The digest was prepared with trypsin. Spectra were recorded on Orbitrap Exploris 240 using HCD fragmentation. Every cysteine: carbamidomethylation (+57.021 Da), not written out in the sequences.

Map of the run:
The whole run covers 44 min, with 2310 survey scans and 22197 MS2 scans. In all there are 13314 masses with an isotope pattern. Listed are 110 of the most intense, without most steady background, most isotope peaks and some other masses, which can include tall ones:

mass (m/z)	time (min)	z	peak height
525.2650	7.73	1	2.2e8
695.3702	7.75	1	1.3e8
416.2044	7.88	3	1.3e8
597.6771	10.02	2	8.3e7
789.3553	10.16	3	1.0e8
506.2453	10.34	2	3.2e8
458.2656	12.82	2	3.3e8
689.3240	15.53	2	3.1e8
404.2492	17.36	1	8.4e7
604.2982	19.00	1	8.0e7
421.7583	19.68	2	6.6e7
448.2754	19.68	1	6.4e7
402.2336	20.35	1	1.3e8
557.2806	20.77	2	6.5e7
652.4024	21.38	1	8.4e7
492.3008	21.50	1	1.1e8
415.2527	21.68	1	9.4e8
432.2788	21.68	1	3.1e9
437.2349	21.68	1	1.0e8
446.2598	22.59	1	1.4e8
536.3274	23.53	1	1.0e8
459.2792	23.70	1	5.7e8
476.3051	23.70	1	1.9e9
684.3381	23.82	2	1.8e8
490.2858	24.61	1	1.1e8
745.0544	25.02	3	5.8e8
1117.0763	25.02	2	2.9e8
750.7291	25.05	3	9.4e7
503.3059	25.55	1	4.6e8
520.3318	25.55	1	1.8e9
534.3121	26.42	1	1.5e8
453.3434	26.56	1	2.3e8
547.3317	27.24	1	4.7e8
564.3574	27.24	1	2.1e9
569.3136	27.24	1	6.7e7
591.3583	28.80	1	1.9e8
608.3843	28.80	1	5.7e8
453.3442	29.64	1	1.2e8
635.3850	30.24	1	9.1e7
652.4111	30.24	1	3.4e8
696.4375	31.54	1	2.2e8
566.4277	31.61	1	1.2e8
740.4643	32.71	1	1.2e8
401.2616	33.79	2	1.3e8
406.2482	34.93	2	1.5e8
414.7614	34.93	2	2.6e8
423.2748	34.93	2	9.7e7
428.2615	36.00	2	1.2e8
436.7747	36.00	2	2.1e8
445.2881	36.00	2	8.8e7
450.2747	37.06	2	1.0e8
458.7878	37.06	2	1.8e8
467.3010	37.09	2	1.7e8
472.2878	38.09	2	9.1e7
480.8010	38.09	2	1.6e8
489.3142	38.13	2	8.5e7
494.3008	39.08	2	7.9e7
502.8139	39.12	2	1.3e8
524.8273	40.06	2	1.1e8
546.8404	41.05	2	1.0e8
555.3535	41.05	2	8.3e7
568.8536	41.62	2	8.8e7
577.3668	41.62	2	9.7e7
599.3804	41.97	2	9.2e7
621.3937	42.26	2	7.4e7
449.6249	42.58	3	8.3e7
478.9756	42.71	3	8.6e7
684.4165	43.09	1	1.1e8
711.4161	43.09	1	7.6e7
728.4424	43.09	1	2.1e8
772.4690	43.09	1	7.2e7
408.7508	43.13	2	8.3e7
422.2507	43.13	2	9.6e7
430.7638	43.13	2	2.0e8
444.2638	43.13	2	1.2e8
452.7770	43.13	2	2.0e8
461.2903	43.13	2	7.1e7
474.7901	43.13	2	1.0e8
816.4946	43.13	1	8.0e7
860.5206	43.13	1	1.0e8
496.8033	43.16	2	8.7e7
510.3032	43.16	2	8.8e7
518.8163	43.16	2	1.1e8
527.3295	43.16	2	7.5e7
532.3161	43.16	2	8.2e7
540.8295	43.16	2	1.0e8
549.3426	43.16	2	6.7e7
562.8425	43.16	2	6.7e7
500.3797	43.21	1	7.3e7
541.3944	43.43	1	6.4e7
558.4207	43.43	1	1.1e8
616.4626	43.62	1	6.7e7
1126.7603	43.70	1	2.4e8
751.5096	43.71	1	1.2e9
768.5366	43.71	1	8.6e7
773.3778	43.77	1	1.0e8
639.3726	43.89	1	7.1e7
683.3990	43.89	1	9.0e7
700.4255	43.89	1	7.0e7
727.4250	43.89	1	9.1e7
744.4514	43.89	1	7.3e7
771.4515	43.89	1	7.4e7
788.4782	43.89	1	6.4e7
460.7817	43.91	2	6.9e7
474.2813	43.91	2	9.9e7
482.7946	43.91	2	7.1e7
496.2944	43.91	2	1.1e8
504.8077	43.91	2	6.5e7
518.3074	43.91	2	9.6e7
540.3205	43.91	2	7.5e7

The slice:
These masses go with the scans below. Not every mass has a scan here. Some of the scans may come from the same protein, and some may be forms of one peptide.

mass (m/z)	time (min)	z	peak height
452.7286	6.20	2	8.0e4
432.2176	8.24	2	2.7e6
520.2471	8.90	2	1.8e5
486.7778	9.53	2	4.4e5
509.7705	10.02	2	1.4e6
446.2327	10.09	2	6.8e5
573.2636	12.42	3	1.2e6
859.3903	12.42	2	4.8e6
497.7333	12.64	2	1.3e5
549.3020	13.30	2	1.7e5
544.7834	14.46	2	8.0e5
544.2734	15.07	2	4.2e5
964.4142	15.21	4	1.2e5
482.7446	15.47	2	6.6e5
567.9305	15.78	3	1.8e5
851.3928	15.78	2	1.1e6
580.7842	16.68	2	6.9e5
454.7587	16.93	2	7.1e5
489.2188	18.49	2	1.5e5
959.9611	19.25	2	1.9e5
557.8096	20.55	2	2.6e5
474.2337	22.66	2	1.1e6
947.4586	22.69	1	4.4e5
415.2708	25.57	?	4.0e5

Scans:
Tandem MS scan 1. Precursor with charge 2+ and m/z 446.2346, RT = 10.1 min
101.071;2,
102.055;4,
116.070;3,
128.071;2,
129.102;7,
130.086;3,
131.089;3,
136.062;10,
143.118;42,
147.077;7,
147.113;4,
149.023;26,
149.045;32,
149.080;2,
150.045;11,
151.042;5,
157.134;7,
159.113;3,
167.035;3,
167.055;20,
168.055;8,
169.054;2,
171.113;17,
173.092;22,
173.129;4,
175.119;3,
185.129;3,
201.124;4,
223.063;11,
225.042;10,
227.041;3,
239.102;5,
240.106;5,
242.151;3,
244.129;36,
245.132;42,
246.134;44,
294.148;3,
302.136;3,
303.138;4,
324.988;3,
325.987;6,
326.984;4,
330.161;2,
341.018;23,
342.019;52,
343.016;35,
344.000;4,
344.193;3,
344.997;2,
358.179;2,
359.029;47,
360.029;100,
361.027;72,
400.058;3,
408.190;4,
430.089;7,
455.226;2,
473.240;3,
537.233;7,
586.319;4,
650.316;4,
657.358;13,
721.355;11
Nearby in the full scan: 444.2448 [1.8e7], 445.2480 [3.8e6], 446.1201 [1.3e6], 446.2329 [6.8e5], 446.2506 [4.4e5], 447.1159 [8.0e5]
Fragment ions:
- 147.113: y1
- 294.148: y2
- 408.190: y3
- 537.233: y4
- 650.316: y5
- 721.355: y6
- 171.113: b2
- 242.151: b3
- 129.102: y1-H2O
- 130.086: y1-NH3
- 344.193: y3-CH4SO
- 586.319: y5-CH4SO
- 657.358: y6-CH4SO
- 143.118: a2
- 102.055: imm(E)
Peptide matches:
* AVAIENM[+15.9949]K [0.90]

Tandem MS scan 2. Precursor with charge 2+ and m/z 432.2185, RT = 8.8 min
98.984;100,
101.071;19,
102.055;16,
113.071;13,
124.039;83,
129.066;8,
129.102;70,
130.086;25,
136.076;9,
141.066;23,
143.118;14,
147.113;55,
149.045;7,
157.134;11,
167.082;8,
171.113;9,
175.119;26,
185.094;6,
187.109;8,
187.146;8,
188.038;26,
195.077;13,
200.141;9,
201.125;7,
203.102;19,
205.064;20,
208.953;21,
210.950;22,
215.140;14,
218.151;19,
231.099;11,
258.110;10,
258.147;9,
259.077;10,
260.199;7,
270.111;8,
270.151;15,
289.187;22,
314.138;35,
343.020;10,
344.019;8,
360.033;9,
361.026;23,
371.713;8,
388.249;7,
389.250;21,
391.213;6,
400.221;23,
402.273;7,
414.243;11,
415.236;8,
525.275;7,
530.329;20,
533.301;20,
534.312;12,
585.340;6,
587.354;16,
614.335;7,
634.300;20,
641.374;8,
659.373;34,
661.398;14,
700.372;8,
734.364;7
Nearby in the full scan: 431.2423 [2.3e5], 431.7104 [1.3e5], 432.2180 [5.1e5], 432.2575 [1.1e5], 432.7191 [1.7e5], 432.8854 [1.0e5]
Fragment ions:
- 147.113: y1
- 218.151: y2
- 289.187: y3
- 402.273: y4
- 530.329: y6
- 659.373: y7
- 205.064: b2
- 129.102: y1-H2O
- 130.086: y1-NH3
- 200.141: y2-H2O
- 201.125: y2-NH3
- 141.066: b2-CH4SO
- 400.221: p-CH4SO++
- 102.055: imm(E)
Peptide matches:
* GM[+15.9949]EGAIAAK [0.99]

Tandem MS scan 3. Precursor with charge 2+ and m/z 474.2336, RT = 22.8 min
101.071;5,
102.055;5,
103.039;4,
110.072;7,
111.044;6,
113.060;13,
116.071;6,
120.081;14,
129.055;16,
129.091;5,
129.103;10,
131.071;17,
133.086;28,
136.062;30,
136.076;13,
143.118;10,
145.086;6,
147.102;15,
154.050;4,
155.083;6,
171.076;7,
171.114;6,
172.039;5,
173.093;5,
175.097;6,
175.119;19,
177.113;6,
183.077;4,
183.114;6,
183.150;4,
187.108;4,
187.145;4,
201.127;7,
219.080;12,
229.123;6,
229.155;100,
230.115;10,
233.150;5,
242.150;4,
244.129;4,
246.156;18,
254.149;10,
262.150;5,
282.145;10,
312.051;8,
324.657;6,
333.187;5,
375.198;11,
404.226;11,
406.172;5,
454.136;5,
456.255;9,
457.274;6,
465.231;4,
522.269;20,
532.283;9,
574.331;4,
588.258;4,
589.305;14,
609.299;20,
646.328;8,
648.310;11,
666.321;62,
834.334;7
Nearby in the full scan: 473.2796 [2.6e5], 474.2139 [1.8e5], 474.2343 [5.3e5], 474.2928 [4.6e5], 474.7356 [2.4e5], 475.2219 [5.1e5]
Fragment ions:
- 175.119: y1
- 246.156: y2
- 375.198: y3
- 522.269: y4
- 609.299: y5
- 666.321: y6
- 183.077: b2
- 282.145: b3
- 648.310: y6-H2O
- 324.657: y6-H2O++
- 155.083: a2
- 254.149: a3
- 465.231: p-H2O++
- 244.129: internal-VGS
- 101.071: imm(Q)
- 102.055: imm(E)
- 120.081: imm(F)
Peptide matches:
* [-17.0265]-QAVGSFEAR [0.99]

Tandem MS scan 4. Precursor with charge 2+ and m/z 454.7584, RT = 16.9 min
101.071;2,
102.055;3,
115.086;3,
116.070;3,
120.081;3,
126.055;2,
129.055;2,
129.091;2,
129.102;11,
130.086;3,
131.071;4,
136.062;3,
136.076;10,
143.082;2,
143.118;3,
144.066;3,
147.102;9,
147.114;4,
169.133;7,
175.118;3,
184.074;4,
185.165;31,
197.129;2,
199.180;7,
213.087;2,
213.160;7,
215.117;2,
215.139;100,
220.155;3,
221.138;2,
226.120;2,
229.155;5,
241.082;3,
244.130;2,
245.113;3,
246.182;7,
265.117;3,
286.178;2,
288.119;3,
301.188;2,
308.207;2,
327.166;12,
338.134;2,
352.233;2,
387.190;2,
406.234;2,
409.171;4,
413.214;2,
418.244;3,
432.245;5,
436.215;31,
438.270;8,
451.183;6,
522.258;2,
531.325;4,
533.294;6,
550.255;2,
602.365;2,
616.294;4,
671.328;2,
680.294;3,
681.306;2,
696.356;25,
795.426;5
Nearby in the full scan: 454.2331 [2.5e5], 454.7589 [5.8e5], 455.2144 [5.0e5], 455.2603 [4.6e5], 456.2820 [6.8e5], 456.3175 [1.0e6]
Fragment ions:
- 147.114: y1
- 246.182: y2
- 432.245: y4
- 533.294: y5
- 696.356: y6
- 795.426: y7
- 213.160: b2
- 129.102: y1-H2O
- 130.086: y1-NH3
- 229.155: y2-NH3
- 185.165: a2
- 288.119: internal-TGE
- 387.190: internal-TGEV
- 451.183: internal-YTGE
- 102.055: imm(E)
- 136.076: imm(Y)
Peptide matches:
* LVYTGEVK [0.99]

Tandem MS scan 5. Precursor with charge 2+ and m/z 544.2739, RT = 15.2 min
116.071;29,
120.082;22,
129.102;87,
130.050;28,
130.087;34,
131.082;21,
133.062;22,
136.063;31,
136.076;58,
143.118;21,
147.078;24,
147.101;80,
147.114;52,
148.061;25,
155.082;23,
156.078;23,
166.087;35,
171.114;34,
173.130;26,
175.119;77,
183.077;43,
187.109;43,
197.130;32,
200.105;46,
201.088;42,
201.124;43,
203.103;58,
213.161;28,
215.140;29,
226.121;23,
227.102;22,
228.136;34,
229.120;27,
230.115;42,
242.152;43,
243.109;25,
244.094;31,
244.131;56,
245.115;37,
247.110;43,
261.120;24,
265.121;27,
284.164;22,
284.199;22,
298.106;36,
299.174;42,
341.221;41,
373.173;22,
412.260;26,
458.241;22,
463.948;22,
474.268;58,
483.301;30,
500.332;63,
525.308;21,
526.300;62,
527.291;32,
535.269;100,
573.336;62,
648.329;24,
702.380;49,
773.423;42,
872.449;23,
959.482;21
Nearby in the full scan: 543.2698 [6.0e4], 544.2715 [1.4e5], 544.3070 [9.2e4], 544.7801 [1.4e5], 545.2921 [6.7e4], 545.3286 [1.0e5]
Fragment ions:
- 175.119: y1
- 474.268: y4
- 573.336: y5
- 702.380: y6
- 773.423: y7
- 959.482: y9
- 298.106: b3-NH3
- 535.269: p-H2O++
Peptide matches:
* QGEAEVAIDR [0.99]

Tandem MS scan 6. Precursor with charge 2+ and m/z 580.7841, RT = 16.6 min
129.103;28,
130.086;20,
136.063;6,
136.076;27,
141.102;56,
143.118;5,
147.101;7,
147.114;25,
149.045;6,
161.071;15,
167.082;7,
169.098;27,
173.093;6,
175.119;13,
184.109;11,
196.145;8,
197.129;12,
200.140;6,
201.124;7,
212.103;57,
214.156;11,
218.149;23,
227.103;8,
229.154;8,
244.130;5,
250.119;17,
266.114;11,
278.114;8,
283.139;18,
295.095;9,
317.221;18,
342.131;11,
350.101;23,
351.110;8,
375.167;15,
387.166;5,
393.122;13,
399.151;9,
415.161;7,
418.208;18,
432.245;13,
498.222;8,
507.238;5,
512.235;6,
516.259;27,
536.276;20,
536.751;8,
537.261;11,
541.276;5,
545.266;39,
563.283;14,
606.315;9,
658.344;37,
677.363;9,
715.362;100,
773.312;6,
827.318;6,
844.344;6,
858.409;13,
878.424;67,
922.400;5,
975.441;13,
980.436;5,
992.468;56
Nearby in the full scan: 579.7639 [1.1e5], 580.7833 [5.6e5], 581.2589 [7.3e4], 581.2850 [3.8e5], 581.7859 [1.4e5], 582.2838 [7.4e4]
Fragment ions:
- 147.114: y1
- 218.149: y2
- 317.221: y3
- 432.245: y4
- 658.344: y6
- 715.362: y7
- 878.424: y8
- 992.468: y9
- 545.266: y10++
- 169.098: b2
- 283.139: b3
- 844.344: b8
- 129.103: y1-H2O
- 130.086: y1-NH3
- 200.140: y2-H2O
- 201.124: y2-NH3
- 975.441: y9-NH3
- 536.751: y10-NH3++
- 266.114: b3-NH3
- 827.318: b8-NH3
- 141.102: a2
- 184.109: internal-PN-CO
- 212.103: internal-PN
- 227.103: internal-PE
- 250.119: internal-NY-CO
- 278.114: internal-NY
- 342.131: internal-PED
- 375.167: internal-PNY
- 399.151: internal-GPED
- 512.235: internal-PEDVA
- 136.076: imm(Y)
Peptide matches:
* APNYGPEDVAK [0.99]

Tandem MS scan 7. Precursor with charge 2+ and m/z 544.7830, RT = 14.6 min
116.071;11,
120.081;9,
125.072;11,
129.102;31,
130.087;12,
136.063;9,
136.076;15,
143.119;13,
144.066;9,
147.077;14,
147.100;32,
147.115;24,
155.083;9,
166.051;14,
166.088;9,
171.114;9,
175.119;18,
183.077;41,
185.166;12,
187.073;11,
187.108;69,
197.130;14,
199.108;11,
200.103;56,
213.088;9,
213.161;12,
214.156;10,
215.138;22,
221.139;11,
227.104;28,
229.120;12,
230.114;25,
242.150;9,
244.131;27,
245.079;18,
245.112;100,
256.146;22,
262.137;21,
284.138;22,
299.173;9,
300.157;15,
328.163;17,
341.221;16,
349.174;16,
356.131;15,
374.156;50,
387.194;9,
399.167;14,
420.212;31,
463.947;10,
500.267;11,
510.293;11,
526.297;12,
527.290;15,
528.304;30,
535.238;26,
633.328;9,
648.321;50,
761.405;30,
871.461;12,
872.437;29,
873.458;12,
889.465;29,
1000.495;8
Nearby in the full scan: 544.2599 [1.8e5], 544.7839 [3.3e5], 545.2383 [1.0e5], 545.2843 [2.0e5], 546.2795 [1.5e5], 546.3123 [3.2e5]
Fragment ions:
- 147.115: y1
- 262.137: y2
- 349.174: y3
- 420.212: y4
- 535.238: y5
- 648.321: y6
- 761.405: y7
- 889.465: y8
- 200.103: b2
- 328.163: b3
- 129.102: y1-H2O
- 130.087: y1-NH3
- 244.131: y2-H2O
- 245.112: y2-NH3
- 871.461: y8-H2O
- 872.437: y8-NH3
- 1000.495: y9-NH3
- 500.267: y9-H2O++
- 183.077: b2-NH3
- 187.073: internal-DA
- 214.156: internal-QI-CO
- 229.120: internal-LD
- 242.150: internal-QI
- 300.157: internal-LDA
Peptide matches:
* AQQILDASDK [0.99]

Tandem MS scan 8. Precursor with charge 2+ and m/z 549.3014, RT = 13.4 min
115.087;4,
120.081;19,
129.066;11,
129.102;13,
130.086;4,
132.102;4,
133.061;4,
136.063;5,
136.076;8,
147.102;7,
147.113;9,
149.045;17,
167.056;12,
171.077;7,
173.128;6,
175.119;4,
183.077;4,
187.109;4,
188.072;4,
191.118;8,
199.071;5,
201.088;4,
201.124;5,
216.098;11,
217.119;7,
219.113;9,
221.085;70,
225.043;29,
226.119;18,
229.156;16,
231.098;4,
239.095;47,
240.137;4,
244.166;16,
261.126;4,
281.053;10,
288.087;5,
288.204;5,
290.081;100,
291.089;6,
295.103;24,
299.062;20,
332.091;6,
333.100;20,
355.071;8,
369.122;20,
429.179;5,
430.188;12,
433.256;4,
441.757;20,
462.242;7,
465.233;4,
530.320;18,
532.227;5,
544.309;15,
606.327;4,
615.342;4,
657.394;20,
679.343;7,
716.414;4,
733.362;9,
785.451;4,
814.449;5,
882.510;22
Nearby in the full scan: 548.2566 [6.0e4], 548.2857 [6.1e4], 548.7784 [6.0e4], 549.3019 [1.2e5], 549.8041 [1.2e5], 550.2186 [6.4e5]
Fragment ions:
- 147.113: y1
- 244.166: y2
- 544.309: y6
- 657.394: y7
- 785.451: y8
- 882.510: y9
- 441.757: y9++
- 216.098: b2
- 129.102: y1-H2O
- 130.086: y1-NH3
- 199.071: b2-NH3
Peptide matches:
* TNPQLGAATPK [0.99]

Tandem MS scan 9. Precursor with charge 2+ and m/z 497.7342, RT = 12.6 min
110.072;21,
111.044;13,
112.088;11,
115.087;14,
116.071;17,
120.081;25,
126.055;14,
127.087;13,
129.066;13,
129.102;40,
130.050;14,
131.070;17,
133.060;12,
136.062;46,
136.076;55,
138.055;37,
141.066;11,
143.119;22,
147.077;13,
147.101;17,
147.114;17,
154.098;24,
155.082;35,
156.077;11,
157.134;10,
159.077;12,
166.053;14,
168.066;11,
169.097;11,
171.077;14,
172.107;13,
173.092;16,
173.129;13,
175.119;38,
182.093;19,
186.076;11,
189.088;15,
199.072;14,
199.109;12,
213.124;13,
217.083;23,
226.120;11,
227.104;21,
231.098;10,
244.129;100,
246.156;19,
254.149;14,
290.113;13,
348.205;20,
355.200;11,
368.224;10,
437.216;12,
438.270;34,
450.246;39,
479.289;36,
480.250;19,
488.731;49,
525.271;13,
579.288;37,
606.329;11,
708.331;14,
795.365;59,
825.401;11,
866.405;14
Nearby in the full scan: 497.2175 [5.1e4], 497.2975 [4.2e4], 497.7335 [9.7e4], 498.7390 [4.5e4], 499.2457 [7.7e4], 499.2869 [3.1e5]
Fragment ions:
- 175.119: y1
- 246.156: y2
- 450.246: y4
- 579.288: y5
- 708.331: y6
- 795.365: y7
- 866.405: y8
- 182.093: b2-H2O
- 172.107: a2
- 488.731: p-H2O++
- 112.088: imm(R-NH3)
- 120.081: imm(F)
Peptide matches:
* QASEEGFAR [0.99]

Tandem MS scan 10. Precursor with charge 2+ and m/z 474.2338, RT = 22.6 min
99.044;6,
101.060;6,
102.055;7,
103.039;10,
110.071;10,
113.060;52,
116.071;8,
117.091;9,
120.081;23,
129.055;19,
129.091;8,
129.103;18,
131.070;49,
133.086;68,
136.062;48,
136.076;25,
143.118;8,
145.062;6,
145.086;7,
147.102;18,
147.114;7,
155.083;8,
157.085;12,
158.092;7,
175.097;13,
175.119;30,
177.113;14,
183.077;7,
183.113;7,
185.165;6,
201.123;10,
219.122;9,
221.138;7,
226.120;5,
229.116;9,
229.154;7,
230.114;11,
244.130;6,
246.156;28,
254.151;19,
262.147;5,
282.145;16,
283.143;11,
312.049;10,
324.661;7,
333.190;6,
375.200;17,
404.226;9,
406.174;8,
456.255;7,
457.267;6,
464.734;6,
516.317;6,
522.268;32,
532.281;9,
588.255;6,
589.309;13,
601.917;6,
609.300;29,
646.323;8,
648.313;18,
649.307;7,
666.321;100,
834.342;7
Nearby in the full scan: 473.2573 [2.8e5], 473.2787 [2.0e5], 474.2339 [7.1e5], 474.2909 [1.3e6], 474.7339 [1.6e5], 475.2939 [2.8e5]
The same precursor as scan 3 and at about the same time. The peaks in common include that scan's b2, b3, y1, y2, y3, y4, y5 and y6.
Fragment ions:
- 175.119: y1
- 246.156: y2
- 375.200: y3
- 522.268: y4
- 609.300: y5
- 666.321: y6
- 183.077: b2
- 282.145: b3
- 158.092: y1-NH3
- 648.313: y6-H2O
- 324.661: y6-H2O++
- 155.083: a2
- 254.151: a3
- 226.120: internal-VGS-H2O
- 244.130: internal-VGS
- 102.055: imm(E)
- 120.081: imm(F)
Peptide matches:
* [-17.0265]-QAVGSFEAR [0.99]

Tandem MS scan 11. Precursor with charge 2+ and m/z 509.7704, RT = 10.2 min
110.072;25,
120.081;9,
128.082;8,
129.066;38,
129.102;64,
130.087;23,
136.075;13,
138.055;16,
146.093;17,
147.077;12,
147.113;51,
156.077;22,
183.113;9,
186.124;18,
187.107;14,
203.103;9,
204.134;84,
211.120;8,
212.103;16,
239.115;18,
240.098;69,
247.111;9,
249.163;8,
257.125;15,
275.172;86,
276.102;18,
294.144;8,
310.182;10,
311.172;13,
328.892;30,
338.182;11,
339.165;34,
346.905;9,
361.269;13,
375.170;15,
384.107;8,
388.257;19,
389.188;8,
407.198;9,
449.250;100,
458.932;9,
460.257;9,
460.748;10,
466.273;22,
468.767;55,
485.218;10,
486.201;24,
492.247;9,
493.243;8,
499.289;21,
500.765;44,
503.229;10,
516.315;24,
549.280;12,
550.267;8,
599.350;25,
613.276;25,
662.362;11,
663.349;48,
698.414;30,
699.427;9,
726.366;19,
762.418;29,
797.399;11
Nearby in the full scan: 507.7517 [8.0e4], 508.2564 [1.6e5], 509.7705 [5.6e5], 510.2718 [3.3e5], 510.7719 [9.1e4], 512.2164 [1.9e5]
Fragment ions:
- 147.113: y1
- 204.134: y2
- 275.172: y3
- 388.257: y4
- 516.315: y5
- 663.349: y6
- 762.418: y7
- 257.125: b2
- 503.229: b4
- 129.102: y1-H2O
- 130.087: y1-NH3
- 186.124: y2-H2O
- 187.107: y2-NH3
- 499.289: y5-NH3
- 599.350: y6-CH4SO
- 239.115: b2-H2O
- 240.098: b2-NH3
- 338.182: b3-H2O
- 339.165: b3-NH3
- 485.218: b4-H2O
- 486.201: b4-NH3
- 613.276: b5-H2O
- 726.366: b6-H2O
- 797.399: b7-H2O
- 500.765: p-H2O++
- 129.066: internal-AG
- 247.111: internal-VM[+15.9949]
- 276.102: internal-M[+15.9949]Q
- 375.170: internal-QVM[+15.9949]
- 389.188: internal-M[+15.9949]QI
Peptide matches:
* QQVM[+15.9949]QIAGK [0.99]

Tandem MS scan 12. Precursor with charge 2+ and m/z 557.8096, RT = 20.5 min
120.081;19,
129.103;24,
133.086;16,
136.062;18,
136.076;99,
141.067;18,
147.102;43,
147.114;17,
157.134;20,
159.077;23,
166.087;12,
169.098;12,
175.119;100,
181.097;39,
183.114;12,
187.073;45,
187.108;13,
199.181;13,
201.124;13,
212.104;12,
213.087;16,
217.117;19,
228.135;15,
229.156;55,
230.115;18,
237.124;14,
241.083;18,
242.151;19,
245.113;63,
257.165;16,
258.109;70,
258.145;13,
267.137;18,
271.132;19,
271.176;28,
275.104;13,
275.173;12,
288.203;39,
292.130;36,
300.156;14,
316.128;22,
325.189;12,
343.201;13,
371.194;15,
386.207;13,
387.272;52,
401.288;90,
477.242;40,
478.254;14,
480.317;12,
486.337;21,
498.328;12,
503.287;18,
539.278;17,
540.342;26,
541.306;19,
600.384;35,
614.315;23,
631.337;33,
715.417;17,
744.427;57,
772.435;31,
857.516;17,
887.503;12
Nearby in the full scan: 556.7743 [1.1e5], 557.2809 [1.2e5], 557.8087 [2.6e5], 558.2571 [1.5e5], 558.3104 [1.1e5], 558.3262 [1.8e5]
Fragment ions:
- 147.114: y1
- 275.173: y2
- 503.287: y4
- 631.337: y5
- 744.427: y6
- 857.516: y7
- 187.073: b2
- 258.109: b3
- 371.194: b4
- 129.103: y1-H2O
- 258.145: y2-NH3
- 386.207: y3-H2O
- 614.315: y5-NH3
- 159.077: a2
- 230.115: a3
- 343.201: a4
- 300.156: internal-DAL
Peptide matches:
* ADALIQVEQK [0.99]

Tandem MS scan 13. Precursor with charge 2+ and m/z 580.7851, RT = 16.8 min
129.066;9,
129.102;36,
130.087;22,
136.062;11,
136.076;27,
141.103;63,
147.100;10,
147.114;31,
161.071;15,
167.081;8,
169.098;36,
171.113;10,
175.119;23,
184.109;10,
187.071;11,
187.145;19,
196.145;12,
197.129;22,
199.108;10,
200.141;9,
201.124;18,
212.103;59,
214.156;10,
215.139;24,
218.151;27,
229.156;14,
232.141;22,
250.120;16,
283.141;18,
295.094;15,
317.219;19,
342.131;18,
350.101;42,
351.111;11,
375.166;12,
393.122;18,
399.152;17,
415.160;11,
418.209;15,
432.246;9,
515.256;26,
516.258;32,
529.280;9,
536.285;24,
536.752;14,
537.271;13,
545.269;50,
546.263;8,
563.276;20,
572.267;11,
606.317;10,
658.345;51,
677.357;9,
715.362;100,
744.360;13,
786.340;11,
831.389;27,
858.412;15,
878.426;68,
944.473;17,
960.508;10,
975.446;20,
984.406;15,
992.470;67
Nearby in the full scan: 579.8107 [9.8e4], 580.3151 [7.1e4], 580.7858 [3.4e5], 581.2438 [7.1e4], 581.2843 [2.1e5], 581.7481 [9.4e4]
The same precursor as scan 6 and at about the same time. Shared peaks include scan 6's y2, y3, y4, y6, y7, y8, y9 and y10++.
Fragment ions:
- 147.114: y1
- 218.151: y2
- 317.219: y3
- 432.246: y4
- 658.345: y6
- 715.362: y7
- 878.426: y8
- 992.470: y9
- 545.269: y10++
- 169.098: b2
- 283.141: b3
- 129.102: y1-H2O
- 130.087: y1-NH3
- 200.141: y2-H2O
- 201.124: y2-NH3
- 975.446: y9-NH3
- 536.752: y10-NH3++
- 141.103: a2
- 572.267: p-NH3++
- 171.113: internal-VA
- 184.109: internal-PN-CO
- 212.103: internal-PN
- 342.131: internal-PED
- 375.166: internal-PNY
- 399.152: internal-GPED
- 136.076: imm(Y)
Peptide matches:
* APNYGPEDVAK [0.99]

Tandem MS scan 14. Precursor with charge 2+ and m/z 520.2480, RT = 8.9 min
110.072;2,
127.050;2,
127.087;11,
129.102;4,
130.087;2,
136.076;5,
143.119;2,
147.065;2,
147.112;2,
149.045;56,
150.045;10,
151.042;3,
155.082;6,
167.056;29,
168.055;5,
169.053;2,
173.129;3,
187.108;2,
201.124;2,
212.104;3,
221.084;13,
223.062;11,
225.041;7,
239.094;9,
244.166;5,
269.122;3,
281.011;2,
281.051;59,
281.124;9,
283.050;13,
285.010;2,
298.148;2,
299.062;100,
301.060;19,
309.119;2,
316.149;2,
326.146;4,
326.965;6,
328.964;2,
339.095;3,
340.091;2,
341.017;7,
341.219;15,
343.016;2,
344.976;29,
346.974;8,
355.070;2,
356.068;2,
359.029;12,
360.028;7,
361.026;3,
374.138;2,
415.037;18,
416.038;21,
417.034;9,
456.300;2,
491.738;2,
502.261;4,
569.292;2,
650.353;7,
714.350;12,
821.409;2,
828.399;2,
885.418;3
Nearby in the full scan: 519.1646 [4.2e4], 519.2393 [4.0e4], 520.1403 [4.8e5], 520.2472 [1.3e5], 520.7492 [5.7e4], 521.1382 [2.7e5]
Fragment ions:
- 147.112: y1
- 244.166: y2
- 341.219: y3
- 714.350: y6
- 828.399: y7
- 885.418: y8
- 491.738: y9++
- 155.082: b2
- 212.104: b3
- 326.146: b4
- 129.102: y1-H2O
- 130.087: y1-NH3
- 650.353: y6-CH4SO
- 309.119: b4-NH3
- 127.087: a2
Peptide matches:
* GPGNPM[+15.9949]EPPK [0.90]

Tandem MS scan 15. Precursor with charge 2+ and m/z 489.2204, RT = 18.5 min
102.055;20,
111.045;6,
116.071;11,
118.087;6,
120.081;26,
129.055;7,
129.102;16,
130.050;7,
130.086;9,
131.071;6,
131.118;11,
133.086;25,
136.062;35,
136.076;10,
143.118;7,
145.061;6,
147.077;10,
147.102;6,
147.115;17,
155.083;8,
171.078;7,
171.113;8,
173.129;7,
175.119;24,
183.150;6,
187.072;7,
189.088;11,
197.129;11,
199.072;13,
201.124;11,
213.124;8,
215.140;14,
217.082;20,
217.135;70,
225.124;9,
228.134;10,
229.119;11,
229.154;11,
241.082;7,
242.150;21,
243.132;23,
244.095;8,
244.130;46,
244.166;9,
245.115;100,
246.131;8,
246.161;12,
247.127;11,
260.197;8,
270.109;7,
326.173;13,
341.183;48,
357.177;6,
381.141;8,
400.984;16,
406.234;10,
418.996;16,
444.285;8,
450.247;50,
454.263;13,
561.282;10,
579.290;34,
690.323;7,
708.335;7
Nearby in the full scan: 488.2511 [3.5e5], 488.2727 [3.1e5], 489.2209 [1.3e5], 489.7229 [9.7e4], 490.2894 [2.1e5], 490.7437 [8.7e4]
Compared with scan 9, this peptide measures about 17.03 Da lighter. Shared peaks include that scan's y1, y4, y5 and y6.
Fragment ions:
- 175.119: y1
- 450.247: y4
- 579.290: y5
- 708.335: y6
- 270.109: b3
- 561.282: y5-H2O
- 690.323: y6-H2O
- 381.141: b4-H2O
- 155.083: a2
- 102.055: imm(E)
- 120.081: imm(F)
Peptide matches:
* [-17.0265]-QASEEGFAR [0.99]

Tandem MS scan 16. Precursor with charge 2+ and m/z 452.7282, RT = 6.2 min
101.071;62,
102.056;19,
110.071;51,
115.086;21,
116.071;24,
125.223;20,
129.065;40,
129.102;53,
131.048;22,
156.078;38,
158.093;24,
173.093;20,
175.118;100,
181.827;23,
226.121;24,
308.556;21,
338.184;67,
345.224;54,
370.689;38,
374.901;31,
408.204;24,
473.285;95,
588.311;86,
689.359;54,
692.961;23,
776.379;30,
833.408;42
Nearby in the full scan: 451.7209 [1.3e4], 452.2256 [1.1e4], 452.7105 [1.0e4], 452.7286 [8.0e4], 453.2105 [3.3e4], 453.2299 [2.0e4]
Fragment ions:
- 175.118: y1
- 345.224: y3
- 473.285: y4
- 588.311: y5
- 689.359: y6
- 776.379: y7
- 833.408: y8
- 129.065: b2
- 158.093: y1-NH3
- 408.204: y8-H2O++
- 101.071: a2
Peptide matches:
* AGSTDQAVR [0.99]

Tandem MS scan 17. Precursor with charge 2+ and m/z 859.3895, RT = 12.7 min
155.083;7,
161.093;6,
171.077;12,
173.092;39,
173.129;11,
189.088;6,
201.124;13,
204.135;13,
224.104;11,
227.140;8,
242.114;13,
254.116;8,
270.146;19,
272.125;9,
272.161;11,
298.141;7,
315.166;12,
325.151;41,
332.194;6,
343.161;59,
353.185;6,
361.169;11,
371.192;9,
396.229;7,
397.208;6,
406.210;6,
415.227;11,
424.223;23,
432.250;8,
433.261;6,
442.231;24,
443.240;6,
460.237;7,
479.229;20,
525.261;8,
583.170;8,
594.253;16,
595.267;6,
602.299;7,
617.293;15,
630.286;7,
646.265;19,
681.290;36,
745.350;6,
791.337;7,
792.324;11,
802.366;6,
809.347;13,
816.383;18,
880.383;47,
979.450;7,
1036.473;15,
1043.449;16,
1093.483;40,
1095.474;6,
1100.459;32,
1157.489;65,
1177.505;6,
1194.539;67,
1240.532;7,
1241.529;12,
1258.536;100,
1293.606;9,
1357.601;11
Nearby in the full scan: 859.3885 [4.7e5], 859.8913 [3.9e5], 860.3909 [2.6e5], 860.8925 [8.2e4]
Fragment ions:
- 204.135: y2
- 332.194: y3
- 479.229: y4
- 594.253: y5
- 681.290: y6
- 809.347: y7
- 880.383: y8
- 1043.449: y9
- 1100.459: y10
- 1157.489: y11
- 1258.536: y12
- 1357.601: y13
- 173.092: b2
- 361.169: b4
- 460.237: b5
- 315.166: y3-NH3
- 415.227: y4-CH4SO
- 617.293: y6-CH4SO
- 745.350: y7-CH4SO
- 791.337: y7-H2O
- 792.324: y7-NH3
- 816.383: y8-CH4SO
- 979.450: y9-CH4SO
- 1036.473: y10-CH4SO
- 1194.539: y12-CH4SO
- 1240.532: y12-H2O
- 1293.606: y13-CH4SO
- 155.083: b2-H2O
- 242.114: b3-H2O
- 343.161: b4-H2O
- 442.231: b5-H2O
- 161.093: internal-TS-CO
- 171.077: internal-TS-H2O
- 173.129: internal-TV-CO
- 189.088: internal-TS
- 201.124: internal-TV
Peptide matches:
* ATSTVTGGYAQSDM[+15.9949]QGK [0.99]

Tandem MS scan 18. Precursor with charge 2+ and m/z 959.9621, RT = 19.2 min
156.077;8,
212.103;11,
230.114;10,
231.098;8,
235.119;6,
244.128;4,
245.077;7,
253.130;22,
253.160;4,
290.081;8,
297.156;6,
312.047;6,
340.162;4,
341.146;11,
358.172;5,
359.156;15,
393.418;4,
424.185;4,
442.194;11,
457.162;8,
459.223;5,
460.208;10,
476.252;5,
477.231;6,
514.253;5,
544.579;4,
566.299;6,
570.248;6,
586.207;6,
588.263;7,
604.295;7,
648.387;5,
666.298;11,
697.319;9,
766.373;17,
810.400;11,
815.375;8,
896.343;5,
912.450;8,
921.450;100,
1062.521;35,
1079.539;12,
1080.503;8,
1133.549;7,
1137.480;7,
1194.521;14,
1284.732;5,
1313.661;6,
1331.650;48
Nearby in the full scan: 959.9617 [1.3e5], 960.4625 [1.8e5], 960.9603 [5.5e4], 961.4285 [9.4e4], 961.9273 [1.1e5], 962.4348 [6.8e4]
Fragment ions:
- 156.077: y1
- 253.130: y2
- 766.373: y7
- 1062.521: y10
- 1133.549: y11
- 1331.650: y13
- 231.098: b2
- 359.156: b3
- 460.208: b4
- 588.263: b5
- 235.119: y2-H2O
- 1313.661: y13-H2O
- 341.146: b3-H2O
- 442.194: b4-H2O
- 570.248: b5-H2O
- 297.156: internal-PAQ
- 340.162: internal-QTQ-H2O
- 358.172: internal-QTQ
- 514.253: internal-PTSDI
Peptide matches:
* TEQTQPTAPAQPTSDIPH [0.99]

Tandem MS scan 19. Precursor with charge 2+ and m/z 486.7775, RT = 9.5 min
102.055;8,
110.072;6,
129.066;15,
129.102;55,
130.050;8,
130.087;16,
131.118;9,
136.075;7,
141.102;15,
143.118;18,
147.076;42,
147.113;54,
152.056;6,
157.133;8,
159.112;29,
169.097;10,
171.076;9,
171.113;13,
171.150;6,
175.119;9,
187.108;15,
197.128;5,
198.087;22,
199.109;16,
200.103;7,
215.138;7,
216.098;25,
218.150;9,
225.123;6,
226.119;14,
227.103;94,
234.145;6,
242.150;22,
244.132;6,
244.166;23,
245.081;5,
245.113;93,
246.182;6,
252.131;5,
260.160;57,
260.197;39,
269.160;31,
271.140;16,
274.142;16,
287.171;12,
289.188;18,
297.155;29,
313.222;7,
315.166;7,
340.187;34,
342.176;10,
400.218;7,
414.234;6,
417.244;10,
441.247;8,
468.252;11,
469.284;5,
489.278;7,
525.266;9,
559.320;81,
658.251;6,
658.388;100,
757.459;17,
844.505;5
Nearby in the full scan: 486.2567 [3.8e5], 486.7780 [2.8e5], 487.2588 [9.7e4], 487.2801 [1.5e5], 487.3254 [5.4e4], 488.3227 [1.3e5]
Fragment ions:
- 147.113: y1
- 218.150: y2
- 289.188: y3
- 417.244: y4
- 559.320: y6
- 658.388: y7
- 757.459: y8
- 129.066: b2
- 216.098: b3
- 315.166: b4
- 414.234: b5
- 129.102: y1-H2O
- 130.087: y1-NH3
- 400.218: y4-NH3
- 198.087: b3-H2O
- 297.155: b4-H2O
- 287.171: a4
- 242.150: internal-VAA
- 271.140: internal-AAQ
- 342.176: internal-AAQA
Peptide matches:
* AGSVVAAQAAK [0.99]

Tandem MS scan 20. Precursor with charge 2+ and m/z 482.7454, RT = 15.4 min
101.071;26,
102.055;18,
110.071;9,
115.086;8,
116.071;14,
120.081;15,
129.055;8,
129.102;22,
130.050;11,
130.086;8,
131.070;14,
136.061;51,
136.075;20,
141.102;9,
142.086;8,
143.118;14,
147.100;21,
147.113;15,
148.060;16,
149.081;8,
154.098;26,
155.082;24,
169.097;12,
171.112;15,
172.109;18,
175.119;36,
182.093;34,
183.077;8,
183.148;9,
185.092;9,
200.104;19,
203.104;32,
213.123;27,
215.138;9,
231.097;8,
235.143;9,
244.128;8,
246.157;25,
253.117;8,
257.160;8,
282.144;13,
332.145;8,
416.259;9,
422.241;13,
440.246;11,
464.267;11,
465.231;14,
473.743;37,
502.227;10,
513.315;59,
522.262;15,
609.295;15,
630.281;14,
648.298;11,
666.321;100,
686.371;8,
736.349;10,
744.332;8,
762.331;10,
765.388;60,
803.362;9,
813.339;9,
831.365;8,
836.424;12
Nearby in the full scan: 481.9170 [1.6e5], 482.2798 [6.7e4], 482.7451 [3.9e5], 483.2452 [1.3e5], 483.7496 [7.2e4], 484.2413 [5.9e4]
Relative to scan 10, this peptide measures about 17.02 Da heavier. The peaks in common include scan 10's y1, y2, y4, y5 and y6. Moved by the same mass: that scan's b2 to 200.104.
Fragment ions:
- 175.119: y1
- 246.157: y2
- 522.262: y4
- 609.295: y5
- 666.321: y6
- 765.388: y7
- 836.424: y8
- 200.104: b2
- 648.298: y6-H2O
- 182.093: b2-H2O
- 183.077: b2-NH3
- 282.144: b3-NH3
- 101.071: a1
- 172.109: a2
- 473.743: p-H2O++
- 244.128: internal-VGS
- 102.055: imm(E)
- 120.081: imm(F)
Peptide matches:
* QAVGSFEAR [0.99]

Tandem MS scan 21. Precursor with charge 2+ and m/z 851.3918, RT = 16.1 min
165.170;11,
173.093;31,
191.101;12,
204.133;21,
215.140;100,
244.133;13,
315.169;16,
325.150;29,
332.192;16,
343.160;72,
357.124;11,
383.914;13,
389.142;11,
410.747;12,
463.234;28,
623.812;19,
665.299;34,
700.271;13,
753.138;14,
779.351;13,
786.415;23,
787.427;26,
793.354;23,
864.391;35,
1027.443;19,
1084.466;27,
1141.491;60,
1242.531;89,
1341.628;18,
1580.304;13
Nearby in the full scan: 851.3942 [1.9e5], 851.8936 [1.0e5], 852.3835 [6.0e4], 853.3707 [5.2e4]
Against scan 17, this peptide measures about 16.00 Da lighter. Shared peaks include that scan's b2, y2 and y3. Moved by the same mass: that scan's y4 to 463.234, y6 to 665.299, y7 to 793.354, y8 to 864.391, y9 to 1027.443.
Fragment ions:
- 204.133: y2
- 332.192: y3
- 463.234: y4
- 665.299: y6
- 793.354: y7
- 864.391: y8
- 1027.443: y9
- 1084.466: y10
- 1141.491: y11
- 1242.531: y12
- 1341.628: y13
- 173.093: b2
- 315.169: y3-NH3
- 343.160: b4-H2O
Peptide matches:
* ATSTVTGGYAQSDMQGK [0.99]

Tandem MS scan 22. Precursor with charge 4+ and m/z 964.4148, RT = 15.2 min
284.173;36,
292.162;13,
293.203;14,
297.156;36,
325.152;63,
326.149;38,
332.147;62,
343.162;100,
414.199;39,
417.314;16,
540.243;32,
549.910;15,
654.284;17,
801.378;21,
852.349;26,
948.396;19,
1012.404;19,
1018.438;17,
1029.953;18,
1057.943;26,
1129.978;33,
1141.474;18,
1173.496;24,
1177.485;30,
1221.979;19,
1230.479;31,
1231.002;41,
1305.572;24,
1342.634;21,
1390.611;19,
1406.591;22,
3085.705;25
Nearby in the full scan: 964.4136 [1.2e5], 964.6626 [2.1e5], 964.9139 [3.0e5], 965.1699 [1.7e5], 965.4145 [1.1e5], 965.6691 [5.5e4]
Fragment ions:
- 284.173: y2
- 801.378: y7
- 948.396: y8
- 1177.485: y10
- 1406.591: y12
- 1057.943: y20++
- 1129.978: y22++
- 1173.496: y23++
- 1230.479: y24++
- 343.162: b3
- 414.199: b4
- 1221.979: y24-NH3++
- 325.152: b3-H2O
- 326.149: internal-PNN
- 540.243: internal-PNNVD
- 654.284: internal-PNNVDN
Peptide matches:
* ENVAPNNVDNSQINSGSGGTTGSTM[+15.9949]TQDNM[+15.9949]SSDEVHK [0.90]

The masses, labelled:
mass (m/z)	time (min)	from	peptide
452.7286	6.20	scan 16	AGSTDQAVR
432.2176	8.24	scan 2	GM[+15.9949]EGAIAAK
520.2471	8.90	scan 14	GPGNPM[+15.9949]EPPK
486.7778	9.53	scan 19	AGSVVAAQAAK
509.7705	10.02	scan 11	QQVM[+15.9949]QIAGK
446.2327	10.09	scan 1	AVAIENM[+15.9949]K
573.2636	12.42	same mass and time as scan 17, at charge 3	ATSTVTGGYAQSDM[+15.9949]QGK
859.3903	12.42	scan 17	ATSTVTGGYAQSDM[+15.9949]QGK
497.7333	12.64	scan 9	QASEEGFAR
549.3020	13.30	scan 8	TNPQLGAATPK
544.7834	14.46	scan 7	AQQILDASDK
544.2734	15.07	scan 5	QGEAEVAIDR
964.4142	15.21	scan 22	ENVAPNNVDNSQINSGSGGTTGSTM[+15.9949]TQDNM[+15.9949]SSDEVHK
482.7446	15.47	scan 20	QAVGSFEAR
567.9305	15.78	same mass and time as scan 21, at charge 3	ATSTVTGGYAQSDMQGK
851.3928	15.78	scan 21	ATSTVTGGYAQSDMQGK
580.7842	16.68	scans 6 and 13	APNYGPEDVAK
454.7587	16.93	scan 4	LVYTGEVK
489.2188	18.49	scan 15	[-17.0265]-QASEEGFAR
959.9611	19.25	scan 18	TEQTQPTAPAQPTSDIPH
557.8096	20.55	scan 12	ADALIQVEQK
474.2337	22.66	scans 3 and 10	[-17.0265]-QAVGSFEAR
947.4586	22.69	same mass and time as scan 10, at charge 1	[-17.0265]-QAVGSFEAR
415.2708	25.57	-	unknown